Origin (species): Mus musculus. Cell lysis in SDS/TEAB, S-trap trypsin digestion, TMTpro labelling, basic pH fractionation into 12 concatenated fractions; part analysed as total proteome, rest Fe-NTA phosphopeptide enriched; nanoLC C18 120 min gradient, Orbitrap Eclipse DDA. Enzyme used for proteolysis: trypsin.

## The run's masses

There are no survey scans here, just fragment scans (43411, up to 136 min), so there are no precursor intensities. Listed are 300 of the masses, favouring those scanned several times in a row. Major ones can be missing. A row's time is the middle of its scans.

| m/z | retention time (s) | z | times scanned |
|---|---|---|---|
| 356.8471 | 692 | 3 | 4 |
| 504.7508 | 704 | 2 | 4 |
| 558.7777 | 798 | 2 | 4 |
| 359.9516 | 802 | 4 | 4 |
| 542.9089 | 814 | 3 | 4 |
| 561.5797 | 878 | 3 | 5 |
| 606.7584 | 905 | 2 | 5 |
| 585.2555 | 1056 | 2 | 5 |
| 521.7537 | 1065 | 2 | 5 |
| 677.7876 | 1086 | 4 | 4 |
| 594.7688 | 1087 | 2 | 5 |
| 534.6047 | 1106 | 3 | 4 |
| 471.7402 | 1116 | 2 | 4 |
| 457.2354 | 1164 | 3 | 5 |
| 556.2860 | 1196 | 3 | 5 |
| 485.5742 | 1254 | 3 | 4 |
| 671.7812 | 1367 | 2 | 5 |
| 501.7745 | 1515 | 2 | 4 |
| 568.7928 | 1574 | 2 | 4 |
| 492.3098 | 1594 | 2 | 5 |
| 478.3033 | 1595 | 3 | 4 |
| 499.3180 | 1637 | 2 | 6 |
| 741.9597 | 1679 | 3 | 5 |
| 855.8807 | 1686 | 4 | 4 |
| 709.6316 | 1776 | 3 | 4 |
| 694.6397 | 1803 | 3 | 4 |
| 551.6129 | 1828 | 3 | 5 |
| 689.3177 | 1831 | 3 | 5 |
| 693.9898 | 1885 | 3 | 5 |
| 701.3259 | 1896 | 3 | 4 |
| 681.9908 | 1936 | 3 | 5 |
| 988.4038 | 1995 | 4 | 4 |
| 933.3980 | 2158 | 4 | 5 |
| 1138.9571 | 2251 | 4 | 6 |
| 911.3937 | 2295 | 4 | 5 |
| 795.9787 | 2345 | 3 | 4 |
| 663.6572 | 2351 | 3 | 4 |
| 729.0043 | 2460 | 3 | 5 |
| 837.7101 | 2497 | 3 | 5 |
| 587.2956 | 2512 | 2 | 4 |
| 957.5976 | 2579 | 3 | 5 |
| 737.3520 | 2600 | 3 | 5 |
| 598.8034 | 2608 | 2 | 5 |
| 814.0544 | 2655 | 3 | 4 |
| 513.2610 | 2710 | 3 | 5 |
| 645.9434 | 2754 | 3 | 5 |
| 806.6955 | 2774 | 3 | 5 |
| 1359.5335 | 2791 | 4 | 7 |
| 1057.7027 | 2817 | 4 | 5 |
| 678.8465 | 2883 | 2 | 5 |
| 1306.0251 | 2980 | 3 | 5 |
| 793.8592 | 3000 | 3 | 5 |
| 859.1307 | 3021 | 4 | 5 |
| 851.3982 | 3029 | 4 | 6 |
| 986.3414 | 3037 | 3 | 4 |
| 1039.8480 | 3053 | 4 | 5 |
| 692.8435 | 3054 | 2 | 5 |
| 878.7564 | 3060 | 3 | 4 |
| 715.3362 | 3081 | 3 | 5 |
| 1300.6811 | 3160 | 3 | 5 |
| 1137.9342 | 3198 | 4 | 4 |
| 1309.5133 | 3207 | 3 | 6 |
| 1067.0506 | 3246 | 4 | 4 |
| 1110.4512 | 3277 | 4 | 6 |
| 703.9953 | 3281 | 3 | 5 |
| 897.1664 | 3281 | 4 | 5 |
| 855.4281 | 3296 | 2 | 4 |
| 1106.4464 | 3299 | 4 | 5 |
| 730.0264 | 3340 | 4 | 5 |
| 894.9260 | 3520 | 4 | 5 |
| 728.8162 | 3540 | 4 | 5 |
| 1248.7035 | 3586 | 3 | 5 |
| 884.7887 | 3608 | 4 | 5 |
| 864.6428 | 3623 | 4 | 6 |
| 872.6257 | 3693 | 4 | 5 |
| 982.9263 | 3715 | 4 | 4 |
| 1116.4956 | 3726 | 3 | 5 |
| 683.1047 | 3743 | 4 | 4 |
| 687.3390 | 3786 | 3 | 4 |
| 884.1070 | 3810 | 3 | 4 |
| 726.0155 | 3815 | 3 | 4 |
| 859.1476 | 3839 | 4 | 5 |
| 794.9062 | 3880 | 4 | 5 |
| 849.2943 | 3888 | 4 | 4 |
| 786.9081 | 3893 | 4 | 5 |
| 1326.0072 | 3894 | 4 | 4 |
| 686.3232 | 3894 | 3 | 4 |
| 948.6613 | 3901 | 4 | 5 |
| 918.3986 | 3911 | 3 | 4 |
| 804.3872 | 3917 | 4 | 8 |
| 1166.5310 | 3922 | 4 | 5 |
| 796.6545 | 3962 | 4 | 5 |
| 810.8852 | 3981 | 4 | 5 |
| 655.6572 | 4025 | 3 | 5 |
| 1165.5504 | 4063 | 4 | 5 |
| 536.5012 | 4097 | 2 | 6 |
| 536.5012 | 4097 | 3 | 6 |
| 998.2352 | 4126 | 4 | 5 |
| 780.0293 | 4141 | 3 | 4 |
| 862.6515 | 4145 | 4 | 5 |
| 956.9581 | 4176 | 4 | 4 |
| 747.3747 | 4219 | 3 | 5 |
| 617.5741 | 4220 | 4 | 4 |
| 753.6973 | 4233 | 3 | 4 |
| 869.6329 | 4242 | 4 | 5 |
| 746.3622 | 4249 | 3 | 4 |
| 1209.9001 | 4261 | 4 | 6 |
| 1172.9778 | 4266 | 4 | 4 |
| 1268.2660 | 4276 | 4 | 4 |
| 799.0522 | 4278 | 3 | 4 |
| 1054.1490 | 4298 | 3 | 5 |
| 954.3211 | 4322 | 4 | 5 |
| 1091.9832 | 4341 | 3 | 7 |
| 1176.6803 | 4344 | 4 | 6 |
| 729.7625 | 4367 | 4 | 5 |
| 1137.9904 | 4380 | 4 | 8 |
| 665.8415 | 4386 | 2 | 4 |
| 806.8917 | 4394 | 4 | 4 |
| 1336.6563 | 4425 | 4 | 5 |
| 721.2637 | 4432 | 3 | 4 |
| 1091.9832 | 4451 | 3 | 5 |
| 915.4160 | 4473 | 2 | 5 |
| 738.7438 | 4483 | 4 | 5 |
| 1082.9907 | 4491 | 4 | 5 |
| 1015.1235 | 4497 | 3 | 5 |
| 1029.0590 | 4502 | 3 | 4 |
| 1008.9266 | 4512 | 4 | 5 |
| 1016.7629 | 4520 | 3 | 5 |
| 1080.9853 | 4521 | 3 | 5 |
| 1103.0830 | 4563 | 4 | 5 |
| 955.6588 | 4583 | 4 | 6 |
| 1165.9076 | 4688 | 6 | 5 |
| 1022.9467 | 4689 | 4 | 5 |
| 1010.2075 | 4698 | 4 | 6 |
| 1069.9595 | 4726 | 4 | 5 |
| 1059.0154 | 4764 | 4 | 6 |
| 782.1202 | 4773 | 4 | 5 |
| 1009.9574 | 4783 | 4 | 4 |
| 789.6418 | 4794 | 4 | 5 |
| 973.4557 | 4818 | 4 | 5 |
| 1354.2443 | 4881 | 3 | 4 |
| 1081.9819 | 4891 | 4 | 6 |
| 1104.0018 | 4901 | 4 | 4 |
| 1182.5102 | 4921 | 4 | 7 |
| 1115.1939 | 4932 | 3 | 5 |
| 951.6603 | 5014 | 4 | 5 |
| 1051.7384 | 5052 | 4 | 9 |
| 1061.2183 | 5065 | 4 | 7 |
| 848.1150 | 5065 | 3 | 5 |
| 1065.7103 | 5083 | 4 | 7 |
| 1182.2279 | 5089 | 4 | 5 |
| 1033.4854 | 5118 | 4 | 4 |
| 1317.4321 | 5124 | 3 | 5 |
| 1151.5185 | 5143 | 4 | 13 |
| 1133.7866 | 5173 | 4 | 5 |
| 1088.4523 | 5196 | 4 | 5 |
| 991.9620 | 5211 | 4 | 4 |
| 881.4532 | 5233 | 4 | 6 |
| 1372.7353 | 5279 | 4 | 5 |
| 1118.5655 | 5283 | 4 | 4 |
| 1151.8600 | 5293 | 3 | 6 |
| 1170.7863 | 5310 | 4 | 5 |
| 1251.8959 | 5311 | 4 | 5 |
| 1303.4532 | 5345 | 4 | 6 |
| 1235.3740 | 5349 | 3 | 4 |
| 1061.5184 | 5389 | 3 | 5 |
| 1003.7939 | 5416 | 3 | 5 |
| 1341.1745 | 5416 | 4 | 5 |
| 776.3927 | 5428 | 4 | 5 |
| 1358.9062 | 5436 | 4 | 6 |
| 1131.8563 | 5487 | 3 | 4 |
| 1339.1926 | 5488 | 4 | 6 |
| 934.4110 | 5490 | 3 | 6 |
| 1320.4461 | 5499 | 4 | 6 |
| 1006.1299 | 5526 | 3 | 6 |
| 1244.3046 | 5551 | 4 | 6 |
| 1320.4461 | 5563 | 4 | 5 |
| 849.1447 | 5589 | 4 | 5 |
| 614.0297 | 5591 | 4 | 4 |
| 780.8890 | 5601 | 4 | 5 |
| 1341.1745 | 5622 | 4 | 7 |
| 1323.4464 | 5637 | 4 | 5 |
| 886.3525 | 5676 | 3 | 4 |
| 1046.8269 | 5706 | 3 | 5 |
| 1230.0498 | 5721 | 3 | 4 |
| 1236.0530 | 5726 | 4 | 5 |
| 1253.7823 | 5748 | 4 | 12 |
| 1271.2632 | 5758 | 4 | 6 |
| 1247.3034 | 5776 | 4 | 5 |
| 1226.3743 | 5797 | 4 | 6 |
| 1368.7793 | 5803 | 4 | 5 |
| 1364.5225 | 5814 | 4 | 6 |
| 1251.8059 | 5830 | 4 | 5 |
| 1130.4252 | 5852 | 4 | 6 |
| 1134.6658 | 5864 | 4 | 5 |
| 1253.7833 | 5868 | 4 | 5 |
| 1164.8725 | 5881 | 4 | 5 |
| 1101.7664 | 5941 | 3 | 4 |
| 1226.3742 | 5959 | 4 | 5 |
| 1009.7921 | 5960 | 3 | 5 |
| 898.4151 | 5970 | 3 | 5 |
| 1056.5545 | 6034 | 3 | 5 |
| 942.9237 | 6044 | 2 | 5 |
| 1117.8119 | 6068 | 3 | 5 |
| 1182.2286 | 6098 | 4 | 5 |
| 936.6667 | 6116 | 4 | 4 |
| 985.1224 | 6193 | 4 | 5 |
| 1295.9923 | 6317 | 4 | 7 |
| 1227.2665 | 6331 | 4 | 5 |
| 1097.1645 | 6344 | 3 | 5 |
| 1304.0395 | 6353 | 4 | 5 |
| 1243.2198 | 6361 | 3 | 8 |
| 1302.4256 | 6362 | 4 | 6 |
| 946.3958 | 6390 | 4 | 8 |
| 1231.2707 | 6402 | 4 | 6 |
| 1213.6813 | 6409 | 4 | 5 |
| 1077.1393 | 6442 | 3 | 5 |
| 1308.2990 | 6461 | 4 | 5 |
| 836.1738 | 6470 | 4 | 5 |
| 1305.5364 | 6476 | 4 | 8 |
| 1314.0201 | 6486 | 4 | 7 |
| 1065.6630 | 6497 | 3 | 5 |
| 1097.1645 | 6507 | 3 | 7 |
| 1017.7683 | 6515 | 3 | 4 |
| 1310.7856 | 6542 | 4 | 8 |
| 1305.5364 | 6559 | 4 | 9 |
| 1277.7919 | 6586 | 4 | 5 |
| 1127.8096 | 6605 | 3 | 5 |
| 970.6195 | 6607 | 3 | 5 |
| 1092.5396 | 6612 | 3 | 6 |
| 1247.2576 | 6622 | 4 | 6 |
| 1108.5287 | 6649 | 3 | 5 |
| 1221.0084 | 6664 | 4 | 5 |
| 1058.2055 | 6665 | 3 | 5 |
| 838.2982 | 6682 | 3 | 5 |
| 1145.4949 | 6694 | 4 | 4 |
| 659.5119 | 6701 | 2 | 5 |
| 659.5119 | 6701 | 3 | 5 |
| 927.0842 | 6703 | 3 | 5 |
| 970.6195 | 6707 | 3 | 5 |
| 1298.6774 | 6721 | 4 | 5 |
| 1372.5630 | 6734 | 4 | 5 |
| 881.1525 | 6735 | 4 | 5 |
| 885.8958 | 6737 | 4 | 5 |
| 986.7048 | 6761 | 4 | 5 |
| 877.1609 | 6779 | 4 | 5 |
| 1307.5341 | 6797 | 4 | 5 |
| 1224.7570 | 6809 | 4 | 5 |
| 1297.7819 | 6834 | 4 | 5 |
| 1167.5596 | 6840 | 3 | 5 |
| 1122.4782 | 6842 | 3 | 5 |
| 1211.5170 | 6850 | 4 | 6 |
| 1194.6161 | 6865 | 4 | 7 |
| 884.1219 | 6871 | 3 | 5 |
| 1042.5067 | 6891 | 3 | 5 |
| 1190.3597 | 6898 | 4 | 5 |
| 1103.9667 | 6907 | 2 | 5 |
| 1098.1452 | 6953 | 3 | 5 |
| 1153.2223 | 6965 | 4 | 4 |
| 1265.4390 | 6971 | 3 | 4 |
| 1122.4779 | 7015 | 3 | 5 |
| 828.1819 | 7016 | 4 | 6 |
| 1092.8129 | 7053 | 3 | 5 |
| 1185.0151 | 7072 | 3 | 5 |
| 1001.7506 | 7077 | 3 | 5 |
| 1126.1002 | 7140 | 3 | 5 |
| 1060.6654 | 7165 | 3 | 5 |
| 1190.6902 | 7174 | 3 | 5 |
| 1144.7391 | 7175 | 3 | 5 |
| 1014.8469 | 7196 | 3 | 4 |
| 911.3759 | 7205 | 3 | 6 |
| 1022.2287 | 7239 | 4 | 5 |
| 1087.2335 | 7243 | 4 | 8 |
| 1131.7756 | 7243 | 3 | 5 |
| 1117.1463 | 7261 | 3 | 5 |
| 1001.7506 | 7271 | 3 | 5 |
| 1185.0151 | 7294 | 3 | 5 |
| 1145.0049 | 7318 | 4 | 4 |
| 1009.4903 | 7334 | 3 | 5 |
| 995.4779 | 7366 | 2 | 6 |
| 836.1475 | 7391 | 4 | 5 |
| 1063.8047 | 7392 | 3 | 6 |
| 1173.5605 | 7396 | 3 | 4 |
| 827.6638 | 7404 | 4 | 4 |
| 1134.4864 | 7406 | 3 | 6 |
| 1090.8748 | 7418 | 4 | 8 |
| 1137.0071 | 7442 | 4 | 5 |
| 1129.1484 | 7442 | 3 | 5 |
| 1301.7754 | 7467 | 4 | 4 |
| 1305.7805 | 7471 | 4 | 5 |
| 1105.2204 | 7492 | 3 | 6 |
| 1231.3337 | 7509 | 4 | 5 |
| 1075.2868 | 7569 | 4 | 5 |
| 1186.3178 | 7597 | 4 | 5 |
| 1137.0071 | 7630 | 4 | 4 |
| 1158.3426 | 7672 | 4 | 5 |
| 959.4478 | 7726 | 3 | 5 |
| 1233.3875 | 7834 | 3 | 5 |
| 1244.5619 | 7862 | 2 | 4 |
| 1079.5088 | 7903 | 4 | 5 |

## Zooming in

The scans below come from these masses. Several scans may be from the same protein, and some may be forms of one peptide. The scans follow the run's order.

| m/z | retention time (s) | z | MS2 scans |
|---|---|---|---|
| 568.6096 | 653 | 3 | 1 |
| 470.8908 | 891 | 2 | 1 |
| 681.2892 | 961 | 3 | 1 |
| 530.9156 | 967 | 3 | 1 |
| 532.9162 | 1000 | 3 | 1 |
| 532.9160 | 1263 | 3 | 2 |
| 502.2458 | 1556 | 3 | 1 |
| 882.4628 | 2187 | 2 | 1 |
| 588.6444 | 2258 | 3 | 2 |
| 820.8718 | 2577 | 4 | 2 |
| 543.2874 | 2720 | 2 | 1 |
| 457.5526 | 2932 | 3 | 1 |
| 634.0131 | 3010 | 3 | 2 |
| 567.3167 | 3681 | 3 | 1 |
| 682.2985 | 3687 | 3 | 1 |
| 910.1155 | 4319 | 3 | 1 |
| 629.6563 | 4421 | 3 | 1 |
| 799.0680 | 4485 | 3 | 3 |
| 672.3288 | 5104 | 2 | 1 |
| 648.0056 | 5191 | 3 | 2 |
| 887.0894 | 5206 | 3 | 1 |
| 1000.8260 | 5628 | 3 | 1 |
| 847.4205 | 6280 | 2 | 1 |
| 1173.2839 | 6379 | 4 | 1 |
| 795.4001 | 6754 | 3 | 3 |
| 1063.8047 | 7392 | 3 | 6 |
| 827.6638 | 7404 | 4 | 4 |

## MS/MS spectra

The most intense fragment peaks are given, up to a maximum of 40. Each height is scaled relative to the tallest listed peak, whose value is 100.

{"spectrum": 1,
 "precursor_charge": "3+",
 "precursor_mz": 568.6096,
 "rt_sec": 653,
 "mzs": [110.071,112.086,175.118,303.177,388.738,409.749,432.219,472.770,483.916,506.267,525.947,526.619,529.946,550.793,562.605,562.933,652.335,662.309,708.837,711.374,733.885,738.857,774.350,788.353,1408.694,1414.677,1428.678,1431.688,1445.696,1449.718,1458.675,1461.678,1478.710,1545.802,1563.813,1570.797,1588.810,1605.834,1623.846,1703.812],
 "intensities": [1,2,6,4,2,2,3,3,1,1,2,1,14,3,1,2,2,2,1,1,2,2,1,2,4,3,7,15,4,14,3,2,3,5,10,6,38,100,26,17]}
Candidate sequences:
- [+304.2071]-RGSGRGS[+79.9663]TEEGAR: fairly confident, 90%
Peak identities:
R-NH3 immonium 112.086
y1 175.118
y3 303.177
b5++ 409.749
y4 432.219
b7-H3PO4++ 472.770
p-H2O+++ 562.605
p-NH3+++ 562.933
b10-H3PO4++ 652.335
y6 662.309
y8-H3PO4 788.353
b11 1458.675
p 1703.812

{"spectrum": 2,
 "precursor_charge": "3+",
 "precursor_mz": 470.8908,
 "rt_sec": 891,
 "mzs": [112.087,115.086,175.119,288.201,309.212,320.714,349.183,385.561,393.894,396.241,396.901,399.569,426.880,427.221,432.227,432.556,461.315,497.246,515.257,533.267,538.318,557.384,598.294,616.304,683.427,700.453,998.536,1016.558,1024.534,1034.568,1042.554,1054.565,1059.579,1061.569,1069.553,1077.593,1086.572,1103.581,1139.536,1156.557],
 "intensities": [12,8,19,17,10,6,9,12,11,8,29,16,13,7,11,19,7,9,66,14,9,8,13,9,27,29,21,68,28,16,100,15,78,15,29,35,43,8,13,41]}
Candidate sequences:
- [+304.2071]-RRT[+79.9663]PS[+79.9663]SSR: fairly confident, 95%
Peak identities:
R-NH3 immonium 112.087
y1 175.119
b2++ 309.212
y3 349.183
b1 461.315
y5-H3PO4 515.257
b3-H3PO4 700.453

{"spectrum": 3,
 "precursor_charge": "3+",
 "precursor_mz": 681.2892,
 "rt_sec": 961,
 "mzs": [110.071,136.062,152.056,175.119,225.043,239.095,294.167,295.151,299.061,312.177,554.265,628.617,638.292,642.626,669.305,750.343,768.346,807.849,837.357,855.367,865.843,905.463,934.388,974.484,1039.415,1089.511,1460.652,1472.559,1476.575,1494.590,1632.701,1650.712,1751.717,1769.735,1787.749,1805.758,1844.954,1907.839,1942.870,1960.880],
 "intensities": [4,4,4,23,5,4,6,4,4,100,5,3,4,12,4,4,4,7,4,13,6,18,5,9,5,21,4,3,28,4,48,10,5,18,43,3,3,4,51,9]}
Candidate sequences:
- [+304.2071]-AEREDS[+79.9663]DGEGQGN[+0.9840]HR: fairly confident, 90%
Peak identities:
H immonium 110.071
y1 175.119
y2-H2O 294.167
y2-NH3 295.151
y2 312.177
b9-H3PO4++ 638.292
y6 669.305
y8-H2O 837.357
y8 855.367
b13++ 865.843
b5 905.463
b6-H3PO4 974.484
y10-H3PO4 1039.415
b7-H3PO4 1089.511
b11-H3PO4 1460.652
b13-H3PO4 1632.701

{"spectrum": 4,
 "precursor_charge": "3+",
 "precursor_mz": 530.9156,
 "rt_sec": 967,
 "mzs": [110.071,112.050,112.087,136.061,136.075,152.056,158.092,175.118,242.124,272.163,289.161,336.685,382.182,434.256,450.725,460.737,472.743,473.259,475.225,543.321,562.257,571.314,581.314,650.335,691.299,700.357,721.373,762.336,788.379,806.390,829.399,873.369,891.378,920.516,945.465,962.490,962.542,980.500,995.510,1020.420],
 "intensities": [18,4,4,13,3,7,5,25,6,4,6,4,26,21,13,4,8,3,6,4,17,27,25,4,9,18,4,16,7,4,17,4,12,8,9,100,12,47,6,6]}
Candidate sequences:
- [+304.2071]-EHEEAESGEGGR: confident, 99%
Peak identities:
H immonium 110.071
R-NH3 immonium 112.087
y1-NH3 158.092
y1 175.118
y3 289.161
b1 434.256
b5++ 450.725
y5 475.225
a2 543.321
y6 562.257
b2 571.314
y7 691.299
b3 700.357
y8 762.336
b4 829.399
y9-H2O 873.369
y9 891.378
y10 1020.420

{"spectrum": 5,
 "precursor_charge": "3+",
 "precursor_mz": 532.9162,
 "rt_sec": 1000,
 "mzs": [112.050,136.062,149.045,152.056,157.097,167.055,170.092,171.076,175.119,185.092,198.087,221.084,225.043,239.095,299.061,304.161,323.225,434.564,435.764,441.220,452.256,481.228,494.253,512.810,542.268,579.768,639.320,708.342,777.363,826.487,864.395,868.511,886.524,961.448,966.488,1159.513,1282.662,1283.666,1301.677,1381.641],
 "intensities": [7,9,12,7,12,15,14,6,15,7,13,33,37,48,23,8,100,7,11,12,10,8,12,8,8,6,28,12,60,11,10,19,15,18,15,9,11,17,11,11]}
Candidate sequences:
- [+304.2071]-QSPSSS[+79.9663]PTHER: tentative, 50%
- [+304.2071]-QS[+79.9663]PSSSPTHER: doubtful, 30%
Same sequence; the site is what is uncertain.
Peak identities, assuming the first:
y1 175.119
y2 304.161
y3 441.220
y4 542.268
y5 639.320
y6-H3PO4 708.342

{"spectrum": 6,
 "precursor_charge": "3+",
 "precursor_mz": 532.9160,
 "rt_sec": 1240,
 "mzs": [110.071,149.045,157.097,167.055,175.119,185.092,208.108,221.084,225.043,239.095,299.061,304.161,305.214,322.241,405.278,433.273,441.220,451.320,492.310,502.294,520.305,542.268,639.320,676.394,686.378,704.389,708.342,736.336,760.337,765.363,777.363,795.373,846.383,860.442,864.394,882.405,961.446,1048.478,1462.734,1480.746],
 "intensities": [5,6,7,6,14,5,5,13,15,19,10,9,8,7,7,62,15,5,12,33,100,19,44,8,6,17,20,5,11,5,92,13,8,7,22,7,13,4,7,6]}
Candidate sequences:
- [+304.2071]-QSPSSS[+79.9663]PTHER: confident, 98%
Peak identities:
H immonium 110.071
internal SP-CO 157.097
y1 175.119
internal SP 185.092
y2 304.161
tag ion 305.214
a1 405.278
b1 433.273
y3 441.220
a2 492.310
b2-H2O 502.294
b2 520.305
y4 542.268
y5 639.320
a4 676.394
b4-H2O 686.378
b4 704.389
y6-H3PO4 708.342
y7-H3PO4 795.373
b6-H3PO4 860.442
y8-H3PO4 882.405

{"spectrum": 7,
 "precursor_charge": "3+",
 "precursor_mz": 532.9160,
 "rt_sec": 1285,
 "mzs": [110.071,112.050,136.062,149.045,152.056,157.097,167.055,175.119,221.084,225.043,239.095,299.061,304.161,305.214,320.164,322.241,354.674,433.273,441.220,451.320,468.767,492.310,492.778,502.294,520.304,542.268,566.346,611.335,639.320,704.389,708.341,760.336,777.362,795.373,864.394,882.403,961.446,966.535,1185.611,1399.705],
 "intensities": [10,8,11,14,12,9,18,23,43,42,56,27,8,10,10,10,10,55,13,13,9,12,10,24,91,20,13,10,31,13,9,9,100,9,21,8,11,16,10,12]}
The same precursor as scan 6. Recurring here: that scan's b1, b2, b4, y1, y2, y3, y4 and y5.
Candidate sequences:
- [+304.2071]-QSPSSS[+79.9663]PTHER: confident, 98%
Peak identities:
H immonium 110.071
y1 175.119
y2 304.161
tag ion 305.214
y5++ 320.164
y6-H3PO4++ 354.674
b1 433.273
y3 441.220
a2 492.310
b2-H2O 502.294
b2 520.304
y4 542.268
y5 639.320
b4 704.389
y6-H3PO4 708.341
y7-H3PO4 795.373
y8-H3PO4 882.403

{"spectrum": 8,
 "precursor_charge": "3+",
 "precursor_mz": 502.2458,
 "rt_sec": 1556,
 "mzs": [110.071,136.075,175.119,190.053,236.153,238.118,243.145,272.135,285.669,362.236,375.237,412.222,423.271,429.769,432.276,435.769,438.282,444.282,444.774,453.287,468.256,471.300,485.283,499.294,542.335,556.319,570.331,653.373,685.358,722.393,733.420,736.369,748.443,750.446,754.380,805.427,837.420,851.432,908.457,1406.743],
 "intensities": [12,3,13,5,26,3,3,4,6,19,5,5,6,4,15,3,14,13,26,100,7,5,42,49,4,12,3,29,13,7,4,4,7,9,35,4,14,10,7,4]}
Candidate sequences:
- [+304.2071]-GHADS[+79.9663]PAPVNR: confident, 99%
Peak identities:
H immonium 110.071
y1 175.119
y4++ 243.145
y2-NH3 272.135
b3++ 285.669
b1 362.236
y4-NH3 468.256
a2 471.300
y4 485.283
b2 499.294
a3 542.335
y5 556.319
b3 570.331
y6 653.373
b4 685.358
y7-H3PO4 722.393
b5-H3PO4 754.380
y8-H3PO4 837.420
b6-H3PO4 851.432
y9-H3PO4 908.457

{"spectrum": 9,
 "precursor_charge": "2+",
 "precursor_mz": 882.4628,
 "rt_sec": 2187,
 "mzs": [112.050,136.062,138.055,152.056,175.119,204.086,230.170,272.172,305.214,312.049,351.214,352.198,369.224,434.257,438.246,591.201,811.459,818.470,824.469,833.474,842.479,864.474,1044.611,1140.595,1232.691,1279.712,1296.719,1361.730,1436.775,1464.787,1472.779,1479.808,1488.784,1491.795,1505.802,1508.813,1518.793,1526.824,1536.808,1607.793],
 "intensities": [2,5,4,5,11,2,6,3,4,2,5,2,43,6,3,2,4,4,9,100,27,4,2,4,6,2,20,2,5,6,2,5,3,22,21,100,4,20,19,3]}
Candidate sequences:
- [+304.2071]-ESTSSK[+304.2071]S[+79.9663]PPR: fairly confident, 95%
Peak identities:
y1 175.119
y2 272.172
tag ion 305.214
y3-H2O 351.214
y3-NH3 352.198
y3 369.224
b1 434.257
y4-H3PO4 438.246
p-H3PO4++ 833.474
y7-H3PO4 1044.611
y9-H3PO4 1232.691

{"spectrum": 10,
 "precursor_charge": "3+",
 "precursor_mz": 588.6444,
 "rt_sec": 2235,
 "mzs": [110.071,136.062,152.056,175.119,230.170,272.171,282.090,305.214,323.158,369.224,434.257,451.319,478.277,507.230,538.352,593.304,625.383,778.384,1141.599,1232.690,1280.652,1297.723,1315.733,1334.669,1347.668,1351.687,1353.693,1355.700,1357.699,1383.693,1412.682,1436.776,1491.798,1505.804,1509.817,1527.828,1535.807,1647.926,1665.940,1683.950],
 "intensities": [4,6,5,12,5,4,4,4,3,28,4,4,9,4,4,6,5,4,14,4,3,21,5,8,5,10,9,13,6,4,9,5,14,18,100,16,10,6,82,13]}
Candidate sequences:
- [+304.2071]-ESTSSK[+304.2071]S[+79.9663]PPR: tentative, 45%
- [+304.2071]-ES[+79.9663]TSSK[+304.2071]SPPR: doubtful, 15%
- [+304.2071]-ESTS[+79.9663]SK[+304.2071]SPPR: doubtful, 10%
- [+304.2071]-ESTSS[+79.9663]K[+304.2071]SPPR: doubtful, 10%
Same sequence; the site is what is uncertain.
Peak identities, assuming the first:
y1 175.119
y2 272.171
tag ion 305.214
y3 369.224
b1 434.257
b5-H2O 778.384
y9-H3PO4 1232.690
b7-H3PO4 1297.723

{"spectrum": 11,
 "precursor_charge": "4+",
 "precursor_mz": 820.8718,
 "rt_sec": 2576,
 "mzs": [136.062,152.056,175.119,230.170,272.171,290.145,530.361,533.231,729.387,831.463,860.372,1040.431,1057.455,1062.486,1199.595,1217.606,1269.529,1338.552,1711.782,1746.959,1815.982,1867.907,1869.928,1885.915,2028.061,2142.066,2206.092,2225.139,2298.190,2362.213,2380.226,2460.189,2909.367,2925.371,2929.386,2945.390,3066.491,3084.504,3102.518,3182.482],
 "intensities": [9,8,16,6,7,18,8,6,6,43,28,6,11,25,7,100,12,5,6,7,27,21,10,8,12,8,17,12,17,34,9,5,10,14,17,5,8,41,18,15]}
Candidate sequences:
- [+304.2071]-SRPADSPSDPK[+304.2071]S[+79.9663]PDQS[+79.9663]PTEQDDR: fairly confident, 85%
Peak identities:
y1 175.119
y2 290.145
internal PK[+304.2071] 530.361
y4 533.231
b5 831.463
y7 860.372
y9-H3PO4 1057.455
b9-H2O 1199.595
b9 1217.606
y11-H3PO4 1269.529
b11 1746.959
b12-H3PO4 1815.982
b14-H3PO4 2028.061

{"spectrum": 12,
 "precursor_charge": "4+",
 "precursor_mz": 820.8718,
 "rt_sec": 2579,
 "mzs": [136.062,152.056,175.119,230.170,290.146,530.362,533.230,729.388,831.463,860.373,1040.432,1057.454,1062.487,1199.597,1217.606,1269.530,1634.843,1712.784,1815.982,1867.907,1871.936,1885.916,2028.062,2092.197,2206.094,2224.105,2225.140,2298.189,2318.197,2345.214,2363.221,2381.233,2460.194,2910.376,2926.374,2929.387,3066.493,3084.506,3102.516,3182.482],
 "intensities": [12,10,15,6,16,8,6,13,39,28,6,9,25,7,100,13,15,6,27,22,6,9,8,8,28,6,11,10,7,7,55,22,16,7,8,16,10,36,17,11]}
Same precursor as scan 11 and at about the same time. The peaks in common include that scan's b5, b9, y1, y2, y4 and y7.
Candidate sequences:
- [+304.2071]-SRPADSPSDPK[+304.2071]S[+79.9663]PDQS[+79.9663]PTEQDDR: leaning, 65%
- [+304.2071]-SRPADS[+79.9663]PSDPK[+304.2071]SPDQS[+79.9663]PTEQDDR: doubtful, 20%
- [+304.2071]-SRPADSPS[+79.9663]DPK[+304.2071]SPDQS[+79.9663]PTEQDDR: doubtful, 5%
Same sequence; the site is what is uncertain.
Peak identities, assuming the first:
y1 175.119
y2 290.146
y4 533.230
b5 831.463
y7 860.373
y9-H3PO4 1057.454
b9-H2O 1199.597
b9 1217.606
y11-H3PO4 1269.530
b12-H3PO4 1815.982
b14-H3PO4 2028.062

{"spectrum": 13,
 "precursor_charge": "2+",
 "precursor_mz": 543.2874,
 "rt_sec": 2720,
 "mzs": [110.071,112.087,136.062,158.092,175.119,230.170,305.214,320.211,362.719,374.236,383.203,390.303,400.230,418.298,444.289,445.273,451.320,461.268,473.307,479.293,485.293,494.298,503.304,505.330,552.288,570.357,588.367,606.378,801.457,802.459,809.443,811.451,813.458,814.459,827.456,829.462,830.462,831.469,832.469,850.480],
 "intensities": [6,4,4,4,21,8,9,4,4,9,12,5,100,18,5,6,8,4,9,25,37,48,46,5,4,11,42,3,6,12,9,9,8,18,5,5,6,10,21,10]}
Candidate sequences:
- [+304.2071]-LST[+79.9663]PGAR: fairly confident, 95%
Peak identities:
R-NH3 immonium 112.087
y1-NH3 158.092
y1 175.119
tag ion 305.214
y4-NH3 383.203
a1 390.303
y4 400.230
b1 418.298
p-H3PO4++ 494.298
b2 505.330
b3-H3PO4 588.367

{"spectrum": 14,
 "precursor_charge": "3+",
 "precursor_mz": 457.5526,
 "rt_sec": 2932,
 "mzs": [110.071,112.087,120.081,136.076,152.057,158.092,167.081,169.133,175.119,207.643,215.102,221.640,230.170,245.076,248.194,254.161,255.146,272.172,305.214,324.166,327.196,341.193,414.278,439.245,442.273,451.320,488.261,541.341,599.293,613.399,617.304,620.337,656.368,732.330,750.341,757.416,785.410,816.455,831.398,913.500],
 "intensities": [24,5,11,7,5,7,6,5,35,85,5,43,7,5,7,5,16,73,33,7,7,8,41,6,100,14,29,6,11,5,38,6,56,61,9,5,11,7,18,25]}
Candidate sequences:
- [+304.2071]-HVDEFS[+79.9663]PR: confident, 99%
Peak identities:
H immonium 110.071
R-NH3 immonium 112.087
F immonium 120.081
y1-NH3 158.092
y1 175.119
internal VD 215.102
b1++ 221.640
internal DE 245.076
y2-H2O 254.161
y2-NH3 255.146
y2 272.172
tag ion 305.214
y3-H3PO4 341.193
a1 414.278
b1 442.273
y4-H3PO4 488.261
b2 541.341
y5-H3PO4 617.304
b3 656.368
y6-H3PO4 732.330
a4 757.416
b4 785.410
y7-H3PO4 831.398

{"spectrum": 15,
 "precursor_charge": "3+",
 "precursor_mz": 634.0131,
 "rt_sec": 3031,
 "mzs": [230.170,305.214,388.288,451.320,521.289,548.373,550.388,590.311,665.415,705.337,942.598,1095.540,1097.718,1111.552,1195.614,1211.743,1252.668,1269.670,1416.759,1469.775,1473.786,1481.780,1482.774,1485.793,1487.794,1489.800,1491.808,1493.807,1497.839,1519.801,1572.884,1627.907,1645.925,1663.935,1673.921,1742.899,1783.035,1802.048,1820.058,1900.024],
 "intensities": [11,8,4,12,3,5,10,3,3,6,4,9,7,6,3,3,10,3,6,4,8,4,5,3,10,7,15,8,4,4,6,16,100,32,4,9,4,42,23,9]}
Candidate sequences:
- [+304.2071]-SES[+79.9663]DK[+304.2071]DVK[+304.2071]: fairly confident, 85%
- [+304.2071]-S[+79.9663]ESDK[+304.2071]DVK[+304.2071]: doubtful, 5%
Same sequence; the site is what is uncertain.
Peak identities, assuming the first:
tag ion 305.214
y1 451.320
b2 521.289
y2 550.388
b3-H3PO4 590.311
y3 665.415
b4-H3PO4 705.337
y4 1097.718
b6-H3PO4 1252.668
p 1900.024

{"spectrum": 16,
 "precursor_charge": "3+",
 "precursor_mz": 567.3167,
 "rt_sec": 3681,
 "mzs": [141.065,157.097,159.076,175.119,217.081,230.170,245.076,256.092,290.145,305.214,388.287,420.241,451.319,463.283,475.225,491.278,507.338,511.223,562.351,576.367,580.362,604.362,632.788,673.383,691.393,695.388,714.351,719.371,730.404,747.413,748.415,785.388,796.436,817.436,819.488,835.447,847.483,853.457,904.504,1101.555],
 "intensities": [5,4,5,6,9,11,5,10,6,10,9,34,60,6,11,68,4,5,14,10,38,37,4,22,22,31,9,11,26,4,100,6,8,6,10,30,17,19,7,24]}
Candidate sequences:
- [+304.2071]-DAISGVGTDEK[+304.2071]: confident, 99%
Peak identities:
internal GT-H2O 141.065
internal GV 157.097
internal GT 159.076
internal TD 217.081
internal DE 245.076
tag ion 305.214
b1 420.241
y1 451.319
a2 463.283
b2 491.278
y2-H2O 562.351
a3 576.367
y2 580.362
b3 604.362
b4-H2O 673.383
b4 691.393
y3 695.388
b5-H2O 730.404
b5 748.415
y4 796.436
a6 819.488
y5-H2O 835.447
b6 847.483
y5 853.457
b7 904.504

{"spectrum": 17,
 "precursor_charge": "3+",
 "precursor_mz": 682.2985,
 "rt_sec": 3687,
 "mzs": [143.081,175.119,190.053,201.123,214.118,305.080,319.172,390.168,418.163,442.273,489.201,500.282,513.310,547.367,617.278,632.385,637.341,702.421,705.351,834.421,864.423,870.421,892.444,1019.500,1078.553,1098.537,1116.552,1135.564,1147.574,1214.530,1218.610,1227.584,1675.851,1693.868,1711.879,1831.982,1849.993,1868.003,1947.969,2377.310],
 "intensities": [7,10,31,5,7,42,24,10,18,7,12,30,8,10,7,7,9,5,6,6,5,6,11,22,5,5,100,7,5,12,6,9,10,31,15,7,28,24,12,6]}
Candidate sequences:
- [+42.0106]-M[+15.9949]DLAAAAEPGAGS[+79.9663]QHPEVR: confident, 99%
Peak identities:
internal AA 143.081
y1 175.119
b1 190.053
internal AAA 214.118
b2 305.080
y5++ 319.172
a3 390.168
b3 418.163
b4 489.201
y4 500.282
y5 637.341
y7-H3PO4 834.421
y10-H3PO4 1019.500
y11-H3PO4 1116.552
y11 1214.530

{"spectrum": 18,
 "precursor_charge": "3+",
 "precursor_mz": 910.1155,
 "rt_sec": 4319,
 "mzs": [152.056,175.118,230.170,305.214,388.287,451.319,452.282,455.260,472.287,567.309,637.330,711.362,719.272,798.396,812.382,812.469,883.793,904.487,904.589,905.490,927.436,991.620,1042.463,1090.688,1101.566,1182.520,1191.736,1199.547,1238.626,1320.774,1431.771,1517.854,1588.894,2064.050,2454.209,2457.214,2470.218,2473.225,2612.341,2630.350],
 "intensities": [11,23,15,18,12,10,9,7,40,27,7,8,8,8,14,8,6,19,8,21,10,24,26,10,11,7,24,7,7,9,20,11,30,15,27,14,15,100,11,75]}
Candidate sequences:
- [+304.2071]-FN[+0.9840]GSS[+79.9663]EDASQETVSK[+304.2071]PSLR: fairly confident, 90%
Peak identities:
y1 175.118
tag ion 305.214
b1 452.282
y4-NH3 455.260
y4 472.287
b2 567.309
b4 711.362
y5 904.589
y6 991.620
y7 1090.688
b9-H3PO4 1182.520
y8 1191.736
y9 1320.774
y11-H2O 1517.854
y12-H2O 1588.894
y17-H3PO4 2064.050

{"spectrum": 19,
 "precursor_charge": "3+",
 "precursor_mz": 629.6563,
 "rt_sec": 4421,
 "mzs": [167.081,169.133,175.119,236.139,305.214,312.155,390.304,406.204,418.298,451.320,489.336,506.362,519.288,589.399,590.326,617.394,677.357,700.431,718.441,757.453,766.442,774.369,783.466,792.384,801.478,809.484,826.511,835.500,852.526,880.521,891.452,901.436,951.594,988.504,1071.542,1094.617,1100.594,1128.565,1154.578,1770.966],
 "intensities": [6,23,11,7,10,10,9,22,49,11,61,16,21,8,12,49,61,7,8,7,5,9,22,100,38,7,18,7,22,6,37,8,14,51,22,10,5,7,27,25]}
Candidate sequences:
- [+304.2071]-LAQTT[+79.9663]PVDSALGSSR: confident, 99%
Peak identities:
y1 175.119
tag ion 305.214
internal PVD 312.155
a1 390.304
y4 406.204
b1 418.298
b2 489.336
y5 519.288
a3 589.399
y6 590.326
b3 617.394
y7 677.357
b4-H2O 700.431
b4 718.441
y8-H2O 774.369
y8 792.384
b5-H3PO4 801.478
y9 891.452
y10 988.504
y11-H3PO4 1071.542

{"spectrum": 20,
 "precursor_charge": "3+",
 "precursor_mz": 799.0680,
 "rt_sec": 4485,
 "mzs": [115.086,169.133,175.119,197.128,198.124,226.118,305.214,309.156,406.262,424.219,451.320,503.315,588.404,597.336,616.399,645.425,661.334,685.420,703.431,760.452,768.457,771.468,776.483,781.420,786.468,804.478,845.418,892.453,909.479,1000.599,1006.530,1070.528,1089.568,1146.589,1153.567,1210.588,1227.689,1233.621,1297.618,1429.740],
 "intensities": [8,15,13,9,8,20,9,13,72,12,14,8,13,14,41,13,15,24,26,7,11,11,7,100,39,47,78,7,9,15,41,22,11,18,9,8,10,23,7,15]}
Candidate sequences:
- [+304.2071]-TPISTPVSGT[+79.9663]PQPSPM[+15.9949]IER: fairly confident, 95%
Peak identities:
internal PV-CO 169.133
y1 175.119
internal PV 197.128
internal PQ-CO 198.124
internal PQ 226.118
tag ion 305.214
b1 406.262
b2 503.315
a3 588.404
y5-CH4SO 597.336
b3 616.399
y5 661.334
b4-H2O 685.420
b4 703.431
a5 776.483
y7-CH4SO 781.420
b5-H2O 786.468
b5 804.478
y7 845.418
y8-CH4SO 909.479
b7 1000.599
y9-CH4SO 1006.530
y9 1070.528
y10-H3PO4 1153.567
y11-H3PO4 1210.588
b10-H3PO4 1227.689
y12-H3PO4 1297.618

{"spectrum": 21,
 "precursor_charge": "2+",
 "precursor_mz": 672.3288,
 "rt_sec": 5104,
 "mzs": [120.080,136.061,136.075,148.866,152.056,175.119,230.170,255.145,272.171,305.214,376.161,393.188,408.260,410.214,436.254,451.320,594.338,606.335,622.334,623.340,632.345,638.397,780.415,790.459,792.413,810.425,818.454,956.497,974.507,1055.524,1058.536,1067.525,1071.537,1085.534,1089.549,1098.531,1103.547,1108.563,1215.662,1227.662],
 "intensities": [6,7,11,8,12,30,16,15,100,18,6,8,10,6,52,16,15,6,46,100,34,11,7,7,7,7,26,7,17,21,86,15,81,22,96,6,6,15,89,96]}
Candidate sequences:
- [+304.2071]-MWPVSS[+79.9663]PR: fairly confident, 95%
Peak identities:
y1 175.119
y2-NH3 255.145
y2 272.171
tag ion 305.214
a1 408.260
b1 436.254
a2 594.338
b2 622.334
p-H3PO4++ 623.340
a4 790.459
y7-H3PO4 810.425
b4 818.454
b6-H3PO4 974.507

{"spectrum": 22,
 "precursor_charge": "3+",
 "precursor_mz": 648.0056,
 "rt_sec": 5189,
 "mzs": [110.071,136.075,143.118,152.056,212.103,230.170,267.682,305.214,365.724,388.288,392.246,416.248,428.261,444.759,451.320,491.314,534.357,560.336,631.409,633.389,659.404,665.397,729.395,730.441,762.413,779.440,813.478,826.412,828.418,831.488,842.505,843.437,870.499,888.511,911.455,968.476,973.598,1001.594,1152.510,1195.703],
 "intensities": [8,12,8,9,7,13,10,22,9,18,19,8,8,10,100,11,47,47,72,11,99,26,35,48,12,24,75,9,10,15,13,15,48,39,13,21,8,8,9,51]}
Candidate sequences:
- [+304.2071]-SVS[+79.9663]VATGLNMM[+15.9949]K[+304.2071]: leaning, 70%
- [+304.2071]-SVS[+79.9663]VATGLNM[+15.9949]MK[+304.2071]: doubtful, 25%
Same sequence; the site is what is uncertain.
Peak identities, assuming the first:
tag ion 305.214
b1 392.246
y1 451.320
b2 491.314
y2-CH4SO 534.357
b3-H3PO4 560.336
b4-H3PO4 659.404
y3-CH4SO 665.397
y3 729.395
b5-H3PO4 730.441
y4-CH4SO 779.440
y4-NH3 826.412
b5 828.418
b6-H3PO4 831.488
y4 843.437
b7-H3PO4 888.511
b6-H2O 911.455
b7-H2O 968.476
b8-H3PO4 1001.594

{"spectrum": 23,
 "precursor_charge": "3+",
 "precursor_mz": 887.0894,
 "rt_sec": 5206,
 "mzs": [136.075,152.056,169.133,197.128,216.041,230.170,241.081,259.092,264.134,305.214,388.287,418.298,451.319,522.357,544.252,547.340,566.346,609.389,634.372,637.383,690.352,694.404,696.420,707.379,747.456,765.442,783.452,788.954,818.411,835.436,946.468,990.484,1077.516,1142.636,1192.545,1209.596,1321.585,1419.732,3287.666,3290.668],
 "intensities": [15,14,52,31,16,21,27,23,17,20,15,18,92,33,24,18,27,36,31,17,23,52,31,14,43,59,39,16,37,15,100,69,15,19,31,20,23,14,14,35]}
Candidate sequences:
- [+304.2071]-LESLY[+79.9663]SDEEEESVAGADK[+304.2071]: confident, 99%
Peak identities:
Y immonium 136.075
Y(ph) immonium 216.041
internal EE-H2O 241.081
internal EE 259.092
tag ion 305.214
b1 418.298
y1 451.319
b2 547.340
y2 566.346
b3 634.372
y3 637.383
y4 694.404
b4 747.456
y5 765.442
b5 990.484
b6 1077.516
b7 1192.545
b8 1321.585

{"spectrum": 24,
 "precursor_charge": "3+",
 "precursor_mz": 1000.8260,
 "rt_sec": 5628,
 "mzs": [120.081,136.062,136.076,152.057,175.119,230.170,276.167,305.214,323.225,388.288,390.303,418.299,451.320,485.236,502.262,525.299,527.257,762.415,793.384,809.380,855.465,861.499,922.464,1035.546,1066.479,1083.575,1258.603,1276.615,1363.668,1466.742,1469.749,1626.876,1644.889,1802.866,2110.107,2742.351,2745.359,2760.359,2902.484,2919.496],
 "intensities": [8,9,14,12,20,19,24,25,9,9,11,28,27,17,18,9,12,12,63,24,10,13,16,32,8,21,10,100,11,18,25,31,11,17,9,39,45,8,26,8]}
Candidate sequences:
- [+304.2071]-LINSELGS[+79.9663]PSRADPLSADYQPETR: fairly confident, 85%
Peak identities:
Y immonium 136.076
y1 175.119
y2 276.167
tag ion 305.214
a1 390.303
b1 418.299
y4-NH3 485.236
y4 502.262
internal PSRAD 527.257
y6 793.384
b5 861.499
y9 1066.479
y11-H2O 1258.603
y11 1276.615
b13-H3PO4 1626.876
y16 1802.866
b18-H3PO4 2110.107

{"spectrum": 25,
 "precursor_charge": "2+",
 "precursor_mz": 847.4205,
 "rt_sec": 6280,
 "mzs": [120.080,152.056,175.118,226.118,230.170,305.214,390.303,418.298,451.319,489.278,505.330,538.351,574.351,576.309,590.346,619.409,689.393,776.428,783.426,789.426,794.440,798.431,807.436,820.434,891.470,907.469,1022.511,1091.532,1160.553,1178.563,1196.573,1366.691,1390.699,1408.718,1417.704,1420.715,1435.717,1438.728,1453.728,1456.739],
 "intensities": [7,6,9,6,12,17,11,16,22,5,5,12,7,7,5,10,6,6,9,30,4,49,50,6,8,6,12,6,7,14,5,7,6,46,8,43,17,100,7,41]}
Candidate sequences:
- [+304.2071]-LSS[+79.9663]MAMISGLSGR: confident, 99%
Peak identities:
y1 175.118
tag ion 305.214
a1 390.303
b1 418.298
y5 489.278
b2 505.330
b3-H3PO4 574.351
y6 576.309
y7 689.393
b5-H3PO4 776.428
p-H3PO4++ 798.431
y8 820.434
y9 891.470
b6-H3PO4 907.469
y10 1022.511
y11-H3PO4 1091.532
y12-H3PO4 1178.563

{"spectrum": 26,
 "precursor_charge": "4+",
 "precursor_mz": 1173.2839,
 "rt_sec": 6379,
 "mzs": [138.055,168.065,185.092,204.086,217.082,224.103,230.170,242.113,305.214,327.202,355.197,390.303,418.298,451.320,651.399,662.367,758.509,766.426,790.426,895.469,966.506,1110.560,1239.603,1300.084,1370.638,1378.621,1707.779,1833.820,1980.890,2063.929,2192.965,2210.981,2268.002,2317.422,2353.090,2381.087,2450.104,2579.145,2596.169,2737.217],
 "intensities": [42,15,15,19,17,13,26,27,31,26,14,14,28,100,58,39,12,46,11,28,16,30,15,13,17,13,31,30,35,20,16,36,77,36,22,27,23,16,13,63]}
Candidate sequences:
- [+304.2071]-LEDQMQEDREEGS[+79.9663]FTEGLSEASLPSGLMEGSAEDAEK[+304.2071]: leaning, 65%
- [+304.2071]-LEDQMQEDREEGSFT[+79.9663]EGLSEASLPSGLMEGSAEDAEK[+304.2071]: doubtful, 10%
Same sequence; the site is what is uncertain.
Peak identities, assuming the first:
internal PS 185.092
internal SE 217.082
internal PSG-H2O 224.103
internal PSG 242.113
tag ion 305.214
internal LPSG 355.197
a1 390.303
b1 418.298
y1 451.320
y3 651.399
b3 662.367
y4 766.426
b4 790.426
y5 895.469
y6 966.506
y8 1110.560
y9 1239.603
y10 1370.638
b11 1707.779
b13-H3PO4 1833.820
b14-H3PO4 1980.890
b16-H3PO4 2210.981
b17-H3PO4 2268.002
b18-H3PO4 2381.087

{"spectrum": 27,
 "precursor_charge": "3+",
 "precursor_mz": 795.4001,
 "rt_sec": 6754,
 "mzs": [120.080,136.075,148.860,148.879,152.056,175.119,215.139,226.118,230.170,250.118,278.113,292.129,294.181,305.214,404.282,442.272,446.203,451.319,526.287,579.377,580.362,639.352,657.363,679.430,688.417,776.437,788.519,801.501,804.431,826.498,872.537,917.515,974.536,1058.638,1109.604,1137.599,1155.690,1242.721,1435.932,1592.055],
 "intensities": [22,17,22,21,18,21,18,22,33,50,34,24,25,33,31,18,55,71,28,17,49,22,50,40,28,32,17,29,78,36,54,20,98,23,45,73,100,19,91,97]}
Candidate sequences:
- [+42.0106]-SSPPAPGTAGPTSPSVALT[+79.9663]NLALR: tentative, 45%
- [+42.0106]-SSPPAPGTAGPTSPS[+79.9663]VALTNLALR: doubtful, 10%
Same sequence; the site is what is uncertain.
Peak identities, assuming the first:
y1 175.119
y10 1137.599

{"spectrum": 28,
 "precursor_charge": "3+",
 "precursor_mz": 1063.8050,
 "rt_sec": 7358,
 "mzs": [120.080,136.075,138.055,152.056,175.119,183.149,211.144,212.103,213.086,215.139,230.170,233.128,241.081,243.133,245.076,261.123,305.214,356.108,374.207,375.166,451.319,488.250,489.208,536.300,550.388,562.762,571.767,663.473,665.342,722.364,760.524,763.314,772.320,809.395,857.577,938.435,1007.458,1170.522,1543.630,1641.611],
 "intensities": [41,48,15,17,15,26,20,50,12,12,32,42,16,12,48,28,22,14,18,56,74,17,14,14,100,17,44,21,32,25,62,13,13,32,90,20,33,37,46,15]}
Candidate sequences:
- [+304.2071]-GSSEGSES[+79.9663]YEEDPYLVVNPNYLLED: fairly confident, 90%
Peak identities:
Y immonium 136.075
y2-H2O 245.076
tag ion 305.214
internal PYL 374.207
internal PNY 375.166
internal PNYL 488.250
internal NPNY 489.208
b3 536.300
b4 665.342
b5 722.364
b6 809.395
b7 938.435
b8-H3PO4 1007.458
b9-H3PO4 1170.522
b12-H3PO4 1543.630
b12 1641.611

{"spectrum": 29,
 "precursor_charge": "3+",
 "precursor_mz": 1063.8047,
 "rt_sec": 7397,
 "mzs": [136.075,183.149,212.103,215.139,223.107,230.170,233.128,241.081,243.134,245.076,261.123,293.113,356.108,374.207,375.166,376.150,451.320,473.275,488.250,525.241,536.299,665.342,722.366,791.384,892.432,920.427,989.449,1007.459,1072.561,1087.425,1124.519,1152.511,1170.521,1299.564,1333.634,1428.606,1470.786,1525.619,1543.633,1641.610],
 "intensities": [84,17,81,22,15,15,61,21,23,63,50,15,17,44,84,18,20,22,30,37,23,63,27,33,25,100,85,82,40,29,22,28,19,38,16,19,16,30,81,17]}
Same precursor as scan 28. A modification may sit on another residue here, which would move the fragments between the two sites. Shared peaks include scan 28's b3, b4, b5 and b12.
Candidate sequences:
- [+304.2071]-GSSEGS[+79.9663]ESYEEDPYLVVNPNYLLED: fairly confident, 85%
Peak identities:
Y immonium 136.075
internal NP 212.103
internal LE-CO 215.139
internal PY-CO 233.128
internal LE 243.134
y2-H2O 245.076
internal PY 261.123
internal YE 293.113
internal PYL 374.207
internal PNY 375.166
internal DPY 376.150
internal PYLV 473.275
internal PNYL 488.250
b3 536.299
b4 665.342
b5 722.366
b6-H3PO4 791.384
b7-H3PO4 920.427
b8-H3PO4 1007.459
b8-H2O 1087.425
b9-H3PO4 1170.521
b10-H3PO4 1299.564
b11-H3PO4 1428.606
b12-H3PO4 1543.633
b12 1641.610

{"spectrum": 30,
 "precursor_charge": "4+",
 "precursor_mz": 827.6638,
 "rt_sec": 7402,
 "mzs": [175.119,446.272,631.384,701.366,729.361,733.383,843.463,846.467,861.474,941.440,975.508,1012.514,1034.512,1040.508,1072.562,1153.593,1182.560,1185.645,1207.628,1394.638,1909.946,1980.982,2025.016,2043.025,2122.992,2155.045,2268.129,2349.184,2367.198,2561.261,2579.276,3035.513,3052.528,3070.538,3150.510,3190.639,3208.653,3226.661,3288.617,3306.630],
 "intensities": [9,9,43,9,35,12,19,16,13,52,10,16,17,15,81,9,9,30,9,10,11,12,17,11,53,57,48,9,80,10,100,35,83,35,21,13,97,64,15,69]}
Candidate sequences:
- [+304.2071]-LGSSRHTPIGTPHSNC[+57.0215]SSSVPPSPVEC[+57.0215]R: doubtful, 35%
Peak identities:
y1 175.119
b4-H2O 631.384
y8 941.440
y9 1040.508
b19 2268.129
b20-H2O 2349.184
b20 2367.198
b22 2561.261

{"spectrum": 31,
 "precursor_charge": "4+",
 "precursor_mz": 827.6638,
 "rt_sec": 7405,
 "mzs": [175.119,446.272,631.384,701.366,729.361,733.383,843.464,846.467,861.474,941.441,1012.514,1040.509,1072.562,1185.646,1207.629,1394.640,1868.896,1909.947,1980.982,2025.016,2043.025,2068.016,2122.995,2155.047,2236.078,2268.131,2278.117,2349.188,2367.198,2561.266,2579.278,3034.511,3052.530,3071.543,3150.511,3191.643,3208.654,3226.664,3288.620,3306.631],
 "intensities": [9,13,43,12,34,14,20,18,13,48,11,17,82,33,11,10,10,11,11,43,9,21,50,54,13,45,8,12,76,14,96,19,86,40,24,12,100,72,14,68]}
Candidate sequences:
- [+304.2071]-LGSSRHTPIGTPHSNC[+57.0215]SSSVPPSPVEC[+57.0215]R: doubtful, 35%
Peak identities:
y1 175.119
b4-H2O 631.384
y8 941.441
y9 1040.509
b19 2268.131
b20-H2O 2349.188
b20 2367.198
b22 2561.266

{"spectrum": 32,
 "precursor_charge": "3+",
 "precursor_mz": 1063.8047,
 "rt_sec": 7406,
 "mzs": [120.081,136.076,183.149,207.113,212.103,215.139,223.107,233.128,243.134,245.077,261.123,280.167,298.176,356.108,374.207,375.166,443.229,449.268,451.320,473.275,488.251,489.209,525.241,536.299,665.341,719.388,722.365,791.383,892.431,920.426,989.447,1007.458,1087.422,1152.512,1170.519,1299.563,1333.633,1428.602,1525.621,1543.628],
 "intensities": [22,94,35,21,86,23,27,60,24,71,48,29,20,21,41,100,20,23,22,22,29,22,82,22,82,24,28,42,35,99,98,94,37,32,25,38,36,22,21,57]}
Same precursor as scan 29 and at about the same time. The peaks in common include that scan's b3, b4 and b5.
Candidate sequences:
- [+304.2071]-GSSEGS[+79.9663]ESYEEDPYLVVNPNYLLED: fairly confident, 90%
Peak identities:
Y immonium 136.076
internal NP 212.103
internal LE-CO 215.139
internal PY-CO 233.128
internal LE 243.134
y2-H2O 245.077
internal PY 261.123
internal PYL 374.207
internal PNY 375.166
b2 449.268
internal PYLV 473.275
internal PNYL 488.251
internal NPNY 489.209
b3 536.299
b4 665.341
b5 722.365
b6-H3PO4 791.383
b7-H3PO4 920.426
b8-H3PO4 1007.458
b8-H2O 1087.422
b9-H3PO4 1170.519
b10-H3PO4 1299.563
b11-H3PO4 1428.602
b12-H3PO4 1543.628

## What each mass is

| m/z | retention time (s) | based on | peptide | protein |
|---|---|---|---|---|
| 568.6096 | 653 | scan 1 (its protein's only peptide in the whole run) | [+304.2071]-RGSGRGS[+79.9663]TEEGAR | Slc27a3 (rests on one peptide) |
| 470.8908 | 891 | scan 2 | [+304.2071]-RRT[+79.9663]PS[+79.9663]SSR | Srsf11 |
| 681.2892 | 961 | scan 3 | [+304.2071]-AEREDS[+79.9663]DGEGQGN[+0.9840]HR | a variant or close relative of Slc12a4 |
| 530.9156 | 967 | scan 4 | [+304.2071]-EHEEAESGEGGR | Slc12a4 |
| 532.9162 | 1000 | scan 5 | [+304.2071]-QSPSSS[+79.9663]PTHER (site uncertain) | Pcyt1a |
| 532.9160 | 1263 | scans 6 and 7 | [+304.2071]-QSPSSS[+79.9663]PTHER | Pcyt1a |
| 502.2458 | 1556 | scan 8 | [+304.2071]-GHADS[+79.9663]PAPVNR | Mcm6 |
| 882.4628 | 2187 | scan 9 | [+304.2071]-ESTSSK[+304.2071]S[+79.9663]PPR | a variant or close relative of Gtf2i |
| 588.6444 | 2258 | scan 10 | [+304.2071]-ESTSSK[+304.2071]S[+79.9663]PPR (only a guess) | a variant or close relative of Gtf2i, if the peptide is right |
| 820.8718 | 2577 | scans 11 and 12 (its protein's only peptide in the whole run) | [+304.2071]-SRPADSPSDPK[+304.2071]S[+79.9663]PDQS[+79.9663]PTEQDDR | Fmn1 (rests on one peptide) |
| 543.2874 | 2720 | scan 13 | [+304.2071]-LST[+79.9663]PGAR | Mcm6 |
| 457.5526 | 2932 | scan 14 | [+304.2071]-HVDEFS[+79.9663]PR | Mcm6 |
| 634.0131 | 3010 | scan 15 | [+304.2071]-SES[+79.9663]DK[+304.2071]DVK[+304.2071] (site uncertain) | Srsf11 |
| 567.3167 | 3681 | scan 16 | [+304.2071]-DAISGVGTDEK[+304.2071] | Anxa6 |
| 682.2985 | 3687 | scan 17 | [+42.0106]-M[+15.9949]DLAAAAEPGAGS[+79.9663]QHPEVR | Mcm6 |
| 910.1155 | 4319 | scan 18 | [+304.2071]-FN[+0.9840]GSS[+79.9663]EDASQETVSK[+304.2071]PSLR | Mcm6 |
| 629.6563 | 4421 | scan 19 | [+304.2071]-LAQTT[+79.9663]PVDSALGSSR | Rfx7 |
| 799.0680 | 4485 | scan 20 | [+304.2071]-TPISTPVSGT[+79.9663]PQPSPM[+15.9949]IER | Baiap2l1 |
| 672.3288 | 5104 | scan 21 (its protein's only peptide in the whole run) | [+304.2071]-MWPVSS[+79.9663]PR | Cwf19l2 (rests on one peptide) |
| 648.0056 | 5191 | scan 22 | [+304.2071]-SVS[+79.9663]VATGLNMM[+15.9949]K[+304.2071] (site uncertain) | Baiap2l1 |
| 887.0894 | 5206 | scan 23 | [+304.2071]-LESLY[+79.9663]SDEEEESVAGADK[+304.2071] | Slc12a4 |
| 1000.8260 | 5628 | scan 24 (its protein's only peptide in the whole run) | [+304.2071]-LINSELGS[+79.9663]PSRADPLSADYQPETR | Hgsnat (rests on one peptide) |
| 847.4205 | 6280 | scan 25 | [+304.2071]-LSS[+79.9663]MAMISGLSGR | Mylk |
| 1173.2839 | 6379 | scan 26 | [+304.2071]-LEDQMQEDREEGS[+79.9663]FTEGLSEASLPSGLMEGSAEDAEK[+304.2071] (uncertain) | Cavin2, if the peptide is right |
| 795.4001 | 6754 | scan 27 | [+42.0106]-SSPPAPGTAGPTSPSVALT[+79.9663]NLALR (only a guess) | Srsf11, if the peptide is right |
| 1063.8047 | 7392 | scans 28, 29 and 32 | [+304.2071]-GSSEGSES[+79.9663]YEEDPYLVVNPNYLLED | Mcm6 |
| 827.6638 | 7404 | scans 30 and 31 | [+304.2071]-LGSSRHTPIGTPHSNC[+57.0215]SSSVPPSPVEC[+57.0215]R (only a guess) | Rfx7, if the peptide is right |

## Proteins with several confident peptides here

- Scans 2 and 15: 2 peptides of Serine and arginine-rich splicing factor 11 (Srsf11, E9Q6E5). These scans cover residues 286-293 and 440-447 of its 511 residues. Scan 27 may belong here too.
- Scans 3, 4 and 23: 3 peptides of Solute carrier family 12 member 4 (Slc12a4, Q9JIS8) or of its close relatives.
- Scans 8, 13, 14, 17, 18, 28, 29 and 32: 6 peptides of DNA replication licensing factor MCM6 (Mcm6, P97311). These scans cover residues 1-19, 257-263, 408-415, 685-714 and 797-821 of its 821 residues.
- Scans 20 and 22: 2 peptides of BAR/IMD domain-containing adapter protein 2-like 1 (Baiap2l1, Q9DBJ3). These scans cover residues 248-266 and 330-341 of its 514 residues.